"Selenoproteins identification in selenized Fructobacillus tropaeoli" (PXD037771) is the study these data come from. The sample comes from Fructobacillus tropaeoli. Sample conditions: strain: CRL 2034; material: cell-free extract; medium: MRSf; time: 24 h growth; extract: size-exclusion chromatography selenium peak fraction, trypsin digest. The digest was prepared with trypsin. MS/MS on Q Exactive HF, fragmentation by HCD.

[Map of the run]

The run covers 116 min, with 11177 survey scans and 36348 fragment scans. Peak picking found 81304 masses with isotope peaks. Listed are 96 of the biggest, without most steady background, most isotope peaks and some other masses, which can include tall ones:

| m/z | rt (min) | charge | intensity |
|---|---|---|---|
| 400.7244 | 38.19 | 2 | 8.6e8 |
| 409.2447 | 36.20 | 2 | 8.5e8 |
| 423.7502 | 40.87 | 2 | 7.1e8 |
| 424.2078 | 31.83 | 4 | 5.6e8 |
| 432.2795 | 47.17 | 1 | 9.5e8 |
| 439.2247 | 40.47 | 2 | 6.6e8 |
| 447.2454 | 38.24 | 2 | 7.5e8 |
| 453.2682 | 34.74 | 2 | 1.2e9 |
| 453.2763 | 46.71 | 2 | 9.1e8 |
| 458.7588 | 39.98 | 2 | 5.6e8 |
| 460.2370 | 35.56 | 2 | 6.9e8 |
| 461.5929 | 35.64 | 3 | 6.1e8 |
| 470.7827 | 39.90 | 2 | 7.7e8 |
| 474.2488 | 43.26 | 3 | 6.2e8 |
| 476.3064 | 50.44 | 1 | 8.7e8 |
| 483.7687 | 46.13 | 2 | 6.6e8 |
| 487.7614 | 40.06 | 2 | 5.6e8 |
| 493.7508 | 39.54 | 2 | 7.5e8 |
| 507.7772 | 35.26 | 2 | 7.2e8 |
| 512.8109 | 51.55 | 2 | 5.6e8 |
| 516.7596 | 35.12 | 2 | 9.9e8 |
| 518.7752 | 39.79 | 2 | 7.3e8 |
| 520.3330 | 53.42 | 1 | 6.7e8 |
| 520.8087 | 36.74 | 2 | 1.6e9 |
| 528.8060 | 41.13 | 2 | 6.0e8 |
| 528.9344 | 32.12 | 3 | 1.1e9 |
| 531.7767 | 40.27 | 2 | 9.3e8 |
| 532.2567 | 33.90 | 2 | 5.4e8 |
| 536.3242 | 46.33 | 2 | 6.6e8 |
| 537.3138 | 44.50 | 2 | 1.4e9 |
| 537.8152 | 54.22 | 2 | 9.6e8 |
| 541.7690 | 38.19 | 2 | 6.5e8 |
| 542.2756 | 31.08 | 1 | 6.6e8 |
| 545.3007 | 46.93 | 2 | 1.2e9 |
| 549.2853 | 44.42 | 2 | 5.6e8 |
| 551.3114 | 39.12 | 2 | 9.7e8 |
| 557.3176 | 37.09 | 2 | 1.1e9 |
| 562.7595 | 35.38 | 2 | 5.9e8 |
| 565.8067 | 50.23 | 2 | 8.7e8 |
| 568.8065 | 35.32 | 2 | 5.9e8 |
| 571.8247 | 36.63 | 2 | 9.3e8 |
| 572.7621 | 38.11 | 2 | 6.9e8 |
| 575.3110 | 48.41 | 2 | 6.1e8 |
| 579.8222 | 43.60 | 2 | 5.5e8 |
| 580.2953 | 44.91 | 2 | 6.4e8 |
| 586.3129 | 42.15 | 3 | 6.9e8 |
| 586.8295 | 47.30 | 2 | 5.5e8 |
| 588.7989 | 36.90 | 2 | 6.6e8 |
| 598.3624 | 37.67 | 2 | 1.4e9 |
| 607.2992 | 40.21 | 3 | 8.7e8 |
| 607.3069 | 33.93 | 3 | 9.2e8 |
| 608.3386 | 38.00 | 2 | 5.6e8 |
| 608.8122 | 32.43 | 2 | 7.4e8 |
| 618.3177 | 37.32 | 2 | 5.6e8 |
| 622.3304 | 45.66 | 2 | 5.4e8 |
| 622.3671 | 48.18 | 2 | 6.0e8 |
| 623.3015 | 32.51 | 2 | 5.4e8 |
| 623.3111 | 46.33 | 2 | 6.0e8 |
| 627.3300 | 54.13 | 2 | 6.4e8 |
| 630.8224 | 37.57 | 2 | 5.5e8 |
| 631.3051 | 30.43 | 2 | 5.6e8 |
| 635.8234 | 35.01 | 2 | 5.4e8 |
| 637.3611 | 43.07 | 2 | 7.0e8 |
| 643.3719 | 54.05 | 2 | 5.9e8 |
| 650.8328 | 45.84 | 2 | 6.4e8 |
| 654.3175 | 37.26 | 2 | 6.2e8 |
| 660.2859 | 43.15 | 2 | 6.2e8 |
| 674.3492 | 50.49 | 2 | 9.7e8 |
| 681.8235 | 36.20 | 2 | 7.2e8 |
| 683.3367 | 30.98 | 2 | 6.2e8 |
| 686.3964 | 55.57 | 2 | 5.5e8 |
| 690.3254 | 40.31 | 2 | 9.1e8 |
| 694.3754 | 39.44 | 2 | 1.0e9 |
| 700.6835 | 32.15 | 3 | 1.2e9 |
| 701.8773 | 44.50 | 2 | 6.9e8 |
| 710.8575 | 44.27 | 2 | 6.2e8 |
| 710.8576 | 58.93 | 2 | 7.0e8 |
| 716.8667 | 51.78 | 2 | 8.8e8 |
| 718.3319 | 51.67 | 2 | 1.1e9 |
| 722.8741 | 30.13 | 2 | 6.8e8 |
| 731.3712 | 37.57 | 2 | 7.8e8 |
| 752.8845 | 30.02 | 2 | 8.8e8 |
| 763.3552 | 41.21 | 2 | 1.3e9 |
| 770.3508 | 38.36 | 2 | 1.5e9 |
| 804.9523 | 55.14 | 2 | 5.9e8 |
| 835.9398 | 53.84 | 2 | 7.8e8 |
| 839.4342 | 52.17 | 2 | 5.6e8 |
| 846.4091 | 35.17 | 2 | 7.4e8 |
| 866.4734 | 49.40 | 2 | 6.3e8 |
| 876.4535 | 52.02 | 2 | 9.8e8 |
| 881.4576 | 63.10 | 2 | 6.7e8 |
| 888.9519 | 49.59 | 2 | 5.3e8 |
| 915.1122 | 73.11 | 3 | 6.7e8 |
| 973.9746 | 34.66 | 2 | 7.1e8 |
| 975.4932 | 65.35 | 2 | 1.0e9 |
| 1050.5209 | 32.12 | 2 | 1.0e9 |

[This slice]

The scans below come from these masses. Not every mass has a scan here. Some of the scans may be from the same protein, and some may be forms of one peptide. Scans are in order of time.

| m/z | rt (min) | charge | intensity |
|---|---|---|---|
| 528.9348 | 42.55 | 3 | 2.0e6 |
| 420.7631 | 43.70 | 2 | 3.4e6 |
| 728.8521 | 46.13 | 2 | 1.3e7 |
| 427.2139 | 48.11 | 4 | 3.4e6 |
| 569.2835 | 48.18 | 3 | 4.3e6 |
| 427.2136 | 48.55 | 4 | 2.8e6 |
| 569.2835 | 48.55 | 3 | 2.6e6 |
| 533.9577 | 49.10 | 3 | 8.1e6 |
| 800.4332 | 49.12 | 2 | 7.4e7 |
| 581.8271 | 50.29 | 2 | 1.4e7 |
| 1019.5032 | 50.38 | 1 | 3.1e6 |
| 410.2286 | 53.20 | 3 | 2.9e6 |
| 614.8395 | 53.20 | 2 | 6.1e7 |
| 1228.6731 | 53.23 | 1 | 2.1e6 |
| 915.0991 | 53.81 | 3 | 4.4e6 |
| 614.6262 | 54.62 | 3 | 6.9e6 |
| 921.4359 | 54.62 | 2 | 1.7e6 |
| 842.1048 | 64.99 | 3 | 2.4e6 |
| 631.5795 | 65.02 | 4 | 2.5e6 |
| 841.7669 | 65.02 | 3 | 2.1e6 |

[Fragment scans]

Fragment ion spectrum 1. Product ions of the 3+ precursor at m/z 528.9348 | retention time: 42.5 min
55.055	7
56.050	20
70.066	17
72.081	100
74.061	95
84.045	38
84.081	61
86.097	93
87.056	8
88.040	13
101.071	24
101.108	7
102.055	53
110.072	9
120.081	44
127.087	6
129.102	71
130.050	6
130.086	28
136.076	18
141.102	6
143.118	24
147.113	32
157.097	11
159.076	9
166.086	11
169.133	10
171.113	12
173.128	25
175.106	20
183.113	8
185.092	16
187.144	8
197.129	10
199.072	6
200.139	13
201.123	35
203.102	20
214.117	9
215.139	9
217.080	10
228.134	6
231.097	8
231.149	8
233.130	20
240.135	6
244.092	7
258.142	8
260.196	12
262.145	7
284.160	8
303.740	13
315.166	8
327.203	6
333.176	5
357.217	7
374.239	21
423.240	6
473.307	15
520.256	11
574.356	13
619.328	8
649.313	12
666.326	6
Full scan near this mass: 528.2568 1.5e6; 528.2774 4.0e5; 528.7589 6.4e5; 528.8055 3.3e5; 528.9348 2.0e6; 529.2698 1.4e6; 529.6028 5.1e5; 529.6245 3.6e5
Proposed sequence: KFFNETDETVNLK
Chance of being right: 0.99
Source protein: Triosephosphate isomerase (tpiA, A0ABM9MTM0)
Annotation:
147.11 → y1
74.06 → y1^2
260.20 → y2
374.24 → y3
473.31 → y4
574.36 → y5
423.24 → b3
666.33 → b5
129.10 → y1-H2O
130.09 → y1-NH3
357.22 → y3-NH3
520.26 → b4-NH3
101.11 → a1
315.17 → int(TVN)
327.20 → int(VNL)
72.08 → imm V
84.05 → imm E-H2O
84.08 → imm K-NH3
86.10 → imm L/I
87.06 → imm N
88.04 → imm D
102.06 → imm E
120.08 → imm F

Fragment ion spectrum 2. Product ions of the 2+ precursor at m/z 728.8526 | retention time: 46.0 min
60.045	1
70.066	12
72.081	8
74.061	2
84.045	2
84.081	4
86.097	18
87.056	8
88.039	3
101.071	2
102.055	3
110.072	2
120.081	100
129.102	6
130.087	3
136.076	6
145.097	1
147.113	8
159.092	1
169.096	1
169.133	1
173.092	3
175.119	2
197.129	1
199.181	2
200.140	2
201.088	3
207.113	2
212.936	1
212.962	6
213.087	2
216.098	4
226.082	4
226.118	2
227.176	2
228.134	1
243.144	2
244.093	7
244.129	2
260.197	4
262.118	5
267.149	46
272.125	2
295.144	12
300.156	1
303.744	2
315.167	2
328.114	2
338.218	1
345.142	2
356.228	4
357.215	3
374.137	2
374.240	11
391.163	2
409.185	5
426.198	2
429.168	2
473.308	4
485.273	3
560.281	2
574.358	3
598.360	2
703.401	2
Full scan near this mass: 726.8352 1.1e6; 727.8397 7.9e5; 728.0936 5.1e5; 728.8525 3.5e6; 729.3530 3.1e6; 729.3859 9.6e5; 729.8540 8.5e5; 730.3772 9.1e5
Against scan 1, this peptide measures about 128.09 Da lighter. Shared peaks include scan 1's y1, y2, y3, y4 and y5. Shifted by that mass: scan 1's b3 to 295.14 (b2 here).
Proposed sequence: FFNETDETVNLK
Chance of being right: 0.99
Source protein: Triosephosphate isomerase (tpiA, A0ABM9MTM0)
Annotation:
147.11 → y1
260.20 → y2
374.24 → y3
473.31 → y4
574.36 → y5
703.40 → y6
295.14 → b2
409.19 → b3
129.10 → y1-H2O
130.09 → y1-NH3
356.23 → y3-H2O
357.22 → y3-NH3
267.15 → a2
200.14 → int(NL-CO)
216.10 → int(NE-CO)
226.08 → int(NE-H2O)
228.13 → int(NL)
244.09 → int(NE)
262.12 → int(FN)
315.17 → int(TVN)
345.14 → int(NET)
391.16 → int(FNE)
72.08 → imm V
74.06 → imm T
84.05 → imm E-H2O
84.08 → imm K-NH3
86.10 → imm L/I
87.06 → imm N
88.04 → imm D
102.06 → imm E
120.08 → imm F

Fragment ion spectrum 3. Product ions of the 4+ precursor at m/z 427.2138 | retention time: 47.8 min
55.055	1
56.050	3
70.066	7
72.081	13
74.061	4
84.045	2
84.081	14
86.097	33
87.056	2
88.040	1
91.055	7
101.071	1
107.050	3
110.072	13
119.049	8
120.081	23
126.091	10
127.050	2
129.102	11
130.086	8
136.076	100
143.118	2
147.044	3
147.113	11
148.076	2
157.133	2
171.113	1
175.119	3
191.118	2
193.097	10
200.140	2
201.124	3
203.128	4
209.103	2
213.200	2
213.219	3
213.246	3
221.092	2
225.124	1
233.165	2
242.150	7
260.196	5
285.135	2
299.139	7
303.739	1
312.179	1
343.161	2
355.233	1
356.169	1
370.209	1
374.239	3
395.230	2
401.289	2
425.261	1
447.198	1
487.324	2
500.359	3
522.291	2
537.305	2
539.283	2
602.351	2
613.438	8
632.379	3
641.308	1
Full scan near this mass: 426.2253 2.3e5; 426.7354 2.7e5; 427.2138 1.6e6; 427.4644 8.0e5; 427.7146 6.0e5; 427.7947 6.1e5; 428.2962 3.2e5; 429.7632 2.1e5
Proposed sequence: YYGDFHALHDINLK
Chance of being right: 0.90
Source protein: ATPase component (GlnQ) (FTRO_0041770, A0A3F3HG97)
Annotation:
147.11 → y1
74.06 → y1^2
260.20 → y2
374.24 → y3
487.32 → y4
602.35 → y5
370.21 → y6^2
129.10 → y1-H2O
130.09 → y1-NH3
522.29 → y9-NH3^2
299.14 → a2
193.10 → int(YG-CO)
209.10 → int(HA)
221.09 → int(YG)
285.14 → int(FH)
343.16 → int(DIN)
356.17 → int(FHA)
84.08 → imm K-NH3
86.10 → imm L/I
87.06 → imm N
88.04 → imm D
110.07 → imm H
120.08 → imm F
136.08 → imm Y

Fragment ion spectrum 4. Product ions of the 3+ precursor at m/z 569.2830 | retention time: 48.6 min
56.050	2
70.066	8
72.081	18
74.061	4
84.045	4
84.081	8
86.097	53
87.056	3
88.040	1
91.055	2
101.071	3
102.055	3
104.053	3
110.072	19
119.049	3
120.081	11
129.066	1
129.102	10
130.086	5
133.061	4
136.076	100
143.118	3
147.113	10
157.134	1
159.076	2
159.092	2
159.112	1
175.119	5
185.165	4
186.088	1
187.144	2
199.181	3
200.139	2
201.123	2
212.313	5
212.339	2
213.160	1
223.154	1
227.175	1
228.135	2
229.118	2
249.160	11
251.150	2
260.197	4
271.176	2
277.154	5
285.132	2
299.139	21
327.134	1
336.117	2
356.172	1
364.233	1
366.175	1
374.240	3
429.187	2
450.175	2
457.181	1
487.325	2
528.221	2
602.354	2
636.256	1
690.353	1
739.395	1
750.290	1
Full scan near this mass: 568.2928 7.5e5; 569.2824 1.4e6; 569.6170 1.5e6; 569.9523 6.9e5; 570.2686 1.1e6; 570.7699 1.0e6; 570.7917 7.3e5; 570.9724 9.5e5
The same neutral mass as scan 3, in a different charge state. Recurring here: scan 3's y1, y1^2, y2, y3, y4 and y5.
Proposed sequence: YYGDFHALHDINLK
Chance of being right: 0.99
Source protein: ATPase component (GlnQ) (FTRO_0041770, A0A3F3HG97)
Annotation:
147.11 → y1
74.06 → y1^2
260.20 → y2
374.24 → y3
487.33 → y4
602.35 → y5
690.35 → y12^2
327.13 → b2
129.10 → y1-H2O
130.09 → y1-NH3
299.14 → a2
200.14 → int(IN-CO)
201.12 → int(DI-CO)
223.15 → int(LH-CO)
228.14 → int(IN)
229.12 → int(DI)
251.15 → int(LH)
285.13 → int(FH)
336.12 → int(YGD)
356.17 → int(FHA)
366.18 → int(LHD)
457.18 → int(GDFH)
84.08 → imm K-NH3
86.10 → imm L/I
87.06 → imm N
88.04 → imm D
110.07 → imm H
120.08 → imm F
136.08 → imm Y

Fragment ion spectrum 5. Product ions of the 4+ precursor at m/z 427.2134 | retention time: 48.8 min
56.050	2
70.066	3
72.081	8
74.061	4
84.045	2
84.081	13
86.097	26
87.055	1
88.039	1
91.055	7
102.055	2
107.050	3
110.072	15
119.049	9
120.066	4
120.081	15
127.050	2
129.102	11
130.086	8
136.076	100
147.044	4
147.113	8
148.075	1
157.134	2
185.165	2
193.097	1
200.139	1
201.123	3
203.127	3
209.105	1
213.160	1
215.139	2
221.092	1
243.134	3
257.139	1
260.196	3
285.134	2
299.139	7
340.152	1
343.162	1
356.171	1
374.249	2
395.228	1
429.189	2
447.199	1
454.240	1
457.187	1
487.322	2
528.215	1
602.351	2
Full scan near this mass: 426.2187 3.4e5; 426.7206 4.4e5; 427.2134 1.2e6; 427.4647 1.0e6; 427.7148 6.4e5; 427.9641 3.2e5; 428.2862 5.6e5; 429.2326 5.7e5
Same precursor as scan 3. Shared peaks include that scan's y1, y1^2, y2, y4 and y5.
Proposed sequence: YYGDFHALHDINLK
Chance of being right: 0.90
Source protein: ATPase component (GlnQ) (FTRO_0041770, A0A3F3HG97)
Annotation:
147.11 → y1
74.06 → y1^2
260.20 → y2
487.32 → y4
602.35 → y5
129.10 → y1-H2O
130.09 → y1-NH3
299.14 → a2
193.10 → int(YG-CO)
209.11 → int(HA)
221.09 → int(YG)
257.14 → int(FH-CO)
285.13 → int(FH)
343.16 → int(DIN)
356.17 → int(FHA)
84.08 → imm K-NH3
86.10 → imm L/I
87.06 → imm N
88.04 → imm D
110.07 → imm H
120.08 → imm F
136.08 → imm Y

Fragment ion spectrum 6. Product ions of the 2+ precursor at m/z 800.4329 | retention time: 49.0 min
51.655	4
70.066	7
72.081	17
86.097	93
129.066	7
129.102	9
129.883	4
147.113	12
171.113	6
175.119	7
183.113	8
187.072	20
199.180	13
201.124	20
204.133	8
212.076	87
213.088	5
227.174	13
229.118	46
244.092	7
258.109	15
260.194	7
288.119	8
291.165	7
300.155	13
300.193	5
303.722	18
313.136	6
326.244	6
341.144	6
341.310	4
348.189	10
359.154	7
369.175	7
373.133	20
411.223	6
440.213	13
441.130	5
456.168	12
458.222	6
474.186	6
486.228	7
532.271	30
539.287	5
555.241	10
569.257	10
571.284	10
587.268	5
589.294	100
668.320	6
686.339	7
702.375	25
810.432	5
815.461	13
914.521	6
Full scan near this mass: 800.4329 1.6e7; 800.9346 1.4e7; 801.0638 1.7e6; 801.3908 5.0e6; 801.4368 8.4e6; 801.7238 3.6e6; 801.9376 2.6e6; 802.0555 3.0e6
Proposed sequence: IDAGETVVLIGPSGSGK
Chance of being right: 0.99
Source protein: ATPase component (GlnQ) (FTRO_0041770, A0A3F3HG97)
Annotation:
147.11 → y1
204.13 → y2
291.17 → y3
348.19 → y4
532.27 → y6
589.29 → y7
702.38 → y8
815.46 → y9
914.52 → y10
229.12 → b2
300.16 → b3
486.23 → b5
587.27 → b6
686.34 → b7
129.10 → y1-H2O
571.28 → y7-H2O
569.26 → b6-H2O
668.32 → b7-H2O
201.12 → a2
458.22 → a5
129.07 → int(AG)
171.11 → int(IG)
187.07 → int(DA)
199.18 → int(LI-CO)
227.17 → int(LI)
244.09 → int(DAG)
258.11 → int(AGE)
288.12 → int(GET)
300.19 → int(TVV)
326.24 → int(VLI)
359.15 → int(AGET)
373.13 → int(DAGE)
70.07 → imm P
72.08 → imm V
86.10 → imm L/I

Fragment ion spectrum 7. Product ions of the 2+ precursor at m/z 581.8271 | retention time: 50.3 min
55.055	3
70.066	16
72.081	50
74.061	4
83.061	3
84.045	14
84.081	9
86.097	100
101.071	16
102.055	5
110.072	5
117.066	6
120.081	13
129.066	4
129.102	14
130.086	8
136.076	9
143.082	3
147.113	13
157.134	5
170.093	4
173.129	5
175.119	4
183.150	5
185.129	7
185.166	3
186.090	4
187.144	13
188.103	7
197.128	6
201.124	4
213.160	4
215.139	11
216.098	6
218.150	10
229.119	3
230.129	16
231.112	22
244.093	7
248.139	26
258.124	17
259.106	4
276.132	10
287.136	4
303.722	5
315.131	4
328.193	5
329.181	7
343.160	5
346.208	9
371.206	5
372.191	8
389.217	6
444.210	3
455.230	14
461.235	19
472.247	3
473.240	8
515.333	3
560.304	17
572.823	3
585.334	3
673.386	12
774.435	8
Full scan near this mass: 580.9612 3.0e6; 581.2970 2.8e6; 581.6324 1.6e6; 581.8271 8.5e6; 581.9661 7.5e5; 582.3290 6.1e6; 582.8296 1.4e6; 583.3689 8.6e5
Proposed sequence: QFLTLVDQAK
Chance of being right: 0.99
Source protein: Triosephosphate isomerase (tpiA, A0ABM9MTM0)
Annotation:
147.11 → y1
218.15 → y2
346.21 → y3
461.24 → y4
560.30 → y5
673.39 → y6
774.44 → y7
276.13 → b2
389.22 → b3
129.10 → y1-H2O
130.09 → y1-NH3
201.12 → y2-NH3
329.18 → y3-NH3
444.21 → y4-NH3
328.19 → y6-H2O^2
258.12 → b2-H2O
259.11 → b2-NH3
371.21 → b3-H2O
372.19 → b3-NH3
473.24 → b4-NH3
585.33 → b5-H2O
101.07 → a1
248.14 → a2
572.82 → precursor-H2O^2
185.17 → int(LV-CO)
187.14 → int(LT-CO)
197.13 → int(LT-H2O)
213.16 → int(LV)
215.14 → int(LT)
216.10 → int(DQ-CO)
244.09 → int(DQ)
315.13 → int(DQA)
343.16 → int(VDQ)
72.08 → imm V
74.06 → imm T
84.05 → imm Q-NH3
84.08 → imm K-NH3
86.10 → imm L/I
120.08 → imm F

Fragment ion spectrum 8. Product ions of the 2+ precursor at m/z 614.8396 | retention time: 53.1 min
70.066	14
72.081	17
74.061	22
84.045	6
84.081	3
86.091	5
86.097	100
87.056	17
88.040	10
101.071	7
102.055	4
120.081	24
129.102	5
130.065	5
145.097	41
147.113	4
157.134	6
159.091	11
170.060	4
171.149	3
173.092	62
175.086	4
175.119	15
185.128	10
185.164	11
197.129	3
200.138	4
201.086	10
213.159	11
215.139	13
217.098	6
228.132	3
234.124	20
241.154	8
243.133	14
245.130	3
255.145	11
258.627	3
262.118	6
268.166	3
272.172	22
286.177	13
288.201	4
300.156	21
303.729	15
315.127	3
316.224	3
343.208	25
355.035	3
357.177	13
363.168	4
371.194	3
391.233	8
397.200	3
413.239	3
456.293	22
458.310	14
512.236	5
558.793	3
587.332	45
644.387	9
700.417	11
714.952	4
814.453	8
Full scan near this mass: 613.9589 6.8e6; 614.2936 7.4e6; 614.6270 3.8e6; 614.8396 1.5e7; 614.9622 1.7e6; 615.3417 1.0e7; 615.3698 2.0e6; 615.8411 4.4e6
Proposed sequence: TALENIMLAPR
Chance of being right: 0.99
Source protein: ATPase component (GlnQ) (FTRO_0041770, A0A3F3HG97)
Annotation:
175.12 → y1
272.17 → y2
343.21 → y3
456.29 → y4
587.33 → y5
700.42 → y6
814.45 → y7
173.09 → b2
286.18 → b3
255.15 → y2-NH3
268.17 → b3-H2O
512.24 → b5-NH3
74.06 → a1
145.10 → a2
157.13 → int(AL-CO)
185.13 → int(AL)
200.14 → int(NI-CO)
215.14 → int(LE-CO)
228.13 → int(NI)
243.13 → int(LE)
245.13 → int(IM)
357.18 → int(LEN)
70.07 → imm P
84.05 → imm E-H2O
86.10 → imm L/I
87.06 → imm N
102.06 → imm E

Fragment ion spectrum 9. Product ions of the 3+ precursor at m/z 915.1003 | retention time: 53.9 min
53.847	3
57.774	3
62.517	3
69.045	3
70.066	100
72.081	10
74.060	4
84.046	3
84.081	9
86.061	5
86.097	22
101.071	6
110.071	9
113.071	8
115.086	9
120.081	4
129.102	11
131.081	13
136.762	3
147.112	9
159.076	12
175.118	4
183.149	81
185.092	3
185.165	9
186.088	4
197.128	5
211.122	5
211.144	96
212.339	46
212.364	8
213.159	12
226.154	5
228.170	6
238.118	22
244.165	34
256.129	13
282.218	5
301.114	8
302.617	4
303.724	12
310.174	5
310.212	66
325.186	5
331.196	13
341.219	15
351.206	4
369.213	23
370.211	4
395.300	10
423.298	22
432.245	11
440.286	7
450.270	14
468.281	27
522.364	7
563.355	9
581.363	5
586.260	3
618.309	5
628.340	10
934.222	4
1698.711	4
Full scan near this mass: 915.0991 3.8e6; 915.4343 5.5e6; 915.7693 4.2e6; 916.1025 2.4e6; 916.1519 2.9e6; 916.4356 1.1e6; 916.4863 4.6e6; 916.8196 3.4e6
Proposed sequence: GTPLVIVGENSHWEDDGAFTGETSPK
Chance of being right: 0.90
Source protein: Triosephosphate isomerase (tpiA, A0ABM9MTM0)
Annotation:
147.11 → y1
74.06 → y1^2
244.17 → y2
331.20 → y3
432.25 → y4
618.31 → y6
159.08 → b2
256.13 → b3
369.21 → b4
468.28 → b5
581.36 → b6
129.10 → y1-H2O
226.15 → y2-H2O
238.12 → b3-H2O
351.21 → b4-H2O
450.27 → b5-H2O
563.36 → b6-H2O
131.08 → a2
341.22 → a4
440.29 → a5
183.15 → int(PL-CO)
185.09 → int(SP)
185.17 → int(LV-CO)
211.14 → int(PL)
213.16 → int(LV)
301.11 → int(GEN)
310.21 → int(PLV)
423.30 → int(PLVI)
522.36 → int(PLVIV)
70.07 → imm P
72.08 → imm V
84.05 → imm E-H2O
84.08 → imm K-NH3
86.10 → imm L/I
110.07 → imm H
120.08 → imm F

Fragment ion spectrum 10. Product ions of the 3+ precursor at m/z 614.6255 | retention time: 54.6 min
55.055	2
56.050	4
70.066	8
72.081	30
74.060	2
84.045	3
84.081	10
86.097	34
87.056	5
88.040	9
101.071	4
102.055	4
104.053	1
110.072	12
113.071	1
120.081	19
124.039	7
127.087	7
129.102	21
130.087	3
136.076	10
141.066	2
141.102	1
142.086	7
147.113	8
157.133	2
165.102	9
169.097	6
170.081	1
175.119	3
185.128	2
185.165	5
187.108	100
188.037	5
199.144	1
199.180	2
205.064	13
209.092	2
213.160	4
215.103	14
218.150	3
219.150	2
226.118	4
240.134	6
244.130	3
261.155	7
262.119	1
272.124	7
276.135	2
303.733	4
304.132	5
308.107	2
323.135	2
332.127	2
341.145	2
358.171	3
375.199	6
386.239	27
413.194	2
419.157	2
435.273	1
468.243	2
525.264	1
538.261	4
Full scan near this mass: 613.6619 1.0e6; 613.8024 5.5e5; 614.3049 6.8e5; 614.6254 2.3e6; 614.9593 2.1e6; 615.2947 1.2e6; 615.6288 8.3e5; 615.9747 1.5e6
Proposed sequence: DVGM[Oxidation]VFQHFNLYNNK
Chance of being right: 0.99
Source protein: ATPase component (GlnQ) (FTRO_0041770, A0A3F3HG97)
Annotation:
147.11 → y1
74.06 → y1^2
261.16 → y2
375.20 → y3
538.26 → y4
525.26 → y8^2
215.10 → b2
272.12 → b3
419.16 → b4
129.10 → y1-H2O
130.09 → y1-NH3
358.17 → y3-NH3
88.04 → a1
187.11 → a2
244.13 → a3
205.06 → int(GM[Oxidation])
262.12 → int(FN)
276.14 → int(FQ)
304.13 → int(VGM[Oxidation])
413.19 → int(FQH)
72.08 → imm V
84.05 → imm Q-NH3
84.08 → imm K-NH3
86.10 → imm L/I
87.06 → imm N
101.07 → imm Q
104.05 → imm M
110.07 → imm H
120.08 → imm F
136.08 → imm Y

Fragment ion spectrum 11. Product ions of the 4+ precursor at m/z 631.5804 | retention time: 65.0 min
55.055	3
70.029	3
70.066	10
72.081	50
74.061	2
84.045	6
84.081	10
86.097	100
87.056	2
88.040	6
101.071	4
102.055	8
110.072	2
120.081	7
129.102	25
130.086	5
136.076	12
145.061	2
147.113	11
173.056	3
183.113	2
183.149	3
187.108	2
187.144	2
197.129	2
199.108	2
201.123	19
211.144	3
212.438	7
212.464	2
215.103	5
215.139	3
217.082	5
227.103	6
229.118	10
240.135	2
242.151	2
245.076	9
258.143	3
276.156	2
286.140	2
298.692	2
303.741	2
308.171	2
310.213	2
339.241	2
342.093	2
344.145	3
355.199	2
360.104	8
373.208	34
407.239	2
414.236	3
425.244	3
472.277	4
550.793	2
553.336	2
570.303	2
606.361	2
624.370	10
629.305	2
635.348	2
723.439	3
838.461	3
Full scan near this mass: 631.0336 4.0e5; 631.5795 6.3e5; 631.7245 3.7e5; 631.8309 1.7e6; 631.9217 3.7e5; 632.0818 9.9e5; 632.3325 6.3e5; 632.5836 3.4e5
Proposed sequence: N[Deamidated]GLKPIVDLDEDLSAYGHLVPEK
Chance of being right: 0.98
Source protein: Triosephosphate isomerase (tpiA, A0ABM9MTM0)
Annotation:
147.11 → y1
74.06 → y1^2
276.16 → y2
373.21 → y3
187.11 → y3^2
472.28 → y4
550.79 → y10^2
173.06 → b2
286.14 → b3
414.24 → b4
624.37 → b6
723.44 → b7
838.46 → b8
129.10 → y1-H2O
130.09 → y1-NH3
355.20 → y3-H2O
199.11 → b4-NH3^2
606.36 → b6-H2O
88.04 → a1
145.06 → a2
258.14 → a3
183.11 → int(LS-H2O)
183.15 → int(PI-CO)
197.13 → int(VP)
201.12 → int(LS)
211.14 → int(PI)
215.10 → int(VD)
217.08 → int(DE-CO)
227.10 → int(PE)
229.12 → int(DL)
245.08 → int(DE)
308.17 → int(GHL)
310.21 → int(PIV)
339.24 → int(LKP)
342.09 → int(DED-H2O)
344.15 → int(DLD)
360.10 → int(DED)
407.24 → int(GHLV)
70.07 → imm P
72.08 → imm V
84.05 → imm E-H2O
84.08 → imm K-NH3
86.10 → imm L/I
102.06 → imm E
110.07 → imm H
136.08 → imm Y

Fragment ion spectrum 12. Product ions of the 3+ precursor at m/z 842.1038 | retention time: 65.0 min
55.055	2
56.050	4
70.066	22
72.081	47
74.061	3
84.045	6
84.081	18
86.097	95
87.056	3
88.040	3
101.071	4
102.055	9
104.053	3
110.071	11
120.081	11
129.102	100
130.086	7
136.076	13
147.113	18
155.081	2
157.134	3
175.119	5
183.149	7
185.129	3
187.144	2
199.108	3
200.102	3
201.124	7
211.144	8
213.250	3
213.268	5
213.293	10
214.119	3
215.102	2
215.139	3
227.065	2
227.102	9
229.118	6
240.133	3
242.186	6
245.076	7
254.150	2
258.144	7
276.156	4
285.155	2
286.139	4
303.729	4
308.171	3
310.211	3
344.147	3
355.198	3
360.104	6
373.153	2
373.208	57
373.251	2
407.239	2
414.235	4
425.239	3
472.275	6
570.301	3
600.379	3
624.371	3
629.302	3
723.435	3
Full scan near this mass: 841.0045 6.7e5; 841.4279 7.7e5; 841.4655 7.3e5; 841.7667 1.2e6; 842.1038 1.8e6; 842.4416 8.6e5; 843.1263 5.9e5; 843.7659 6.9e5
Proposed sequence: unidentified

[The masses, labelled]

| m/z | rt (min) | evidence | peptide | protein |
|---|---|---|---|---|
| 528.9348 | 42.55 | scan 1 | KFFNETDETVNLK | tpiA |
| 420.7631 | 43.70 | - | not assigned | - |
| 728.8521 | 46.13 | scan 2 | FFNETDETVNLK | tpiA |
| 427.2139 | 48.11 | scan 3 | YYGDFHALHDINLK | ATPase component (GlnQ) (A0A3F3HG97) |
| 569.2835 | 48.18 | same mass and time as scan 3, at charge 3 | YYGDFHALHDINLK | ATPase component (GlnQ) (A0A3F3HG97) |
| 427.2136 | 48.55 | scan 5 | YYGDFHALHDINLK | ATPase component (GlnQ) (A0A3F3HG97) |
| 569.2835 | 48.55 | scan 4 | YYGDFHALHDINLK | ATPase component (GlnQ) (A0A3F3HG97) |
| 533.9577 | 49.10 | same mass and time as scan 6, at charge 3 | IDAGETVVLIGPSGSGK | ATPase component (GlnQ) (A0A3F3HG97) |
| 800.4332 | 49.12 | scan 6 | IDAGETVVLIGPSGSGK | ATPase component (GlnQ) (A0A3F3HG97) |
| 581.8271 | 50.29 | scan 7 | QFLTLVDQAK | tpiA |
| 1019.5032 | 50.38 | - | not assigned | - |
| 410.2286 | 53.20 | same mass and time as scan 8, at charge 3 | TALENIMLAPR | ATPase component (GlnQ) (A0A3F3HG97) |
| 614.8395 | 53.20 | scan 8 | TALENIMLAPR | ATPase component (GlnQ) (A0A3F3HG97) |
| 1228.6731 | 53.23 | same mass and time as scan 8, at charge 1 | TALENIMLAPR | ATPase component (GlnQ) (A0A3F3HG97) |
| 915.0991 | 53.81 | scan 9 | GTPLVIVGENSHWEDDGAFTGETSPK | tpiA |
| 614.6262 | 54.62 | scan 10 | DVGM[Oxidation]VFQHFNLYNNK | ATPase component (GlnQ) (A0A3F3HG97) |
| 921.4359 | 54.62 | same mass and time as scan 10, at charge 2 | DVGM[Oxidation]VFQHFNLYNNK | ATPase component (GlnQ) (A0A3F3HG97) |
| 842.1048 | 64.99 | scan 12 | not assigned | - |
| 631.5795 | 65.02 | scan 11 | N[Deamidated]GLKPIVDLDEDLSAYGHLVPEK | tpiA |
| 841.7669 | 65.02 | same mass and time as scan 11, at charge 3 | N[Deamidated]GLKPIVDLDEDLSAYGHLVPEK | tpiA |

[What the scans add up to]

- Scans 1, 2, 7, 9 and 11: 5 peptides of Triosephosphate isomerase (tpiA, A0ABM9MTM0). These scans cover residues 60-85, 104-116, 123-145 and 246-255 of its 256 residues.
- Scans 3, 4, 5, 6, 8 and 10: 4 peptides of ATPase component (GlnQ) (FTRO_0041770, A0A3F3HG97). These scans cover residues 12-42 and 80-105 of its 245 residues.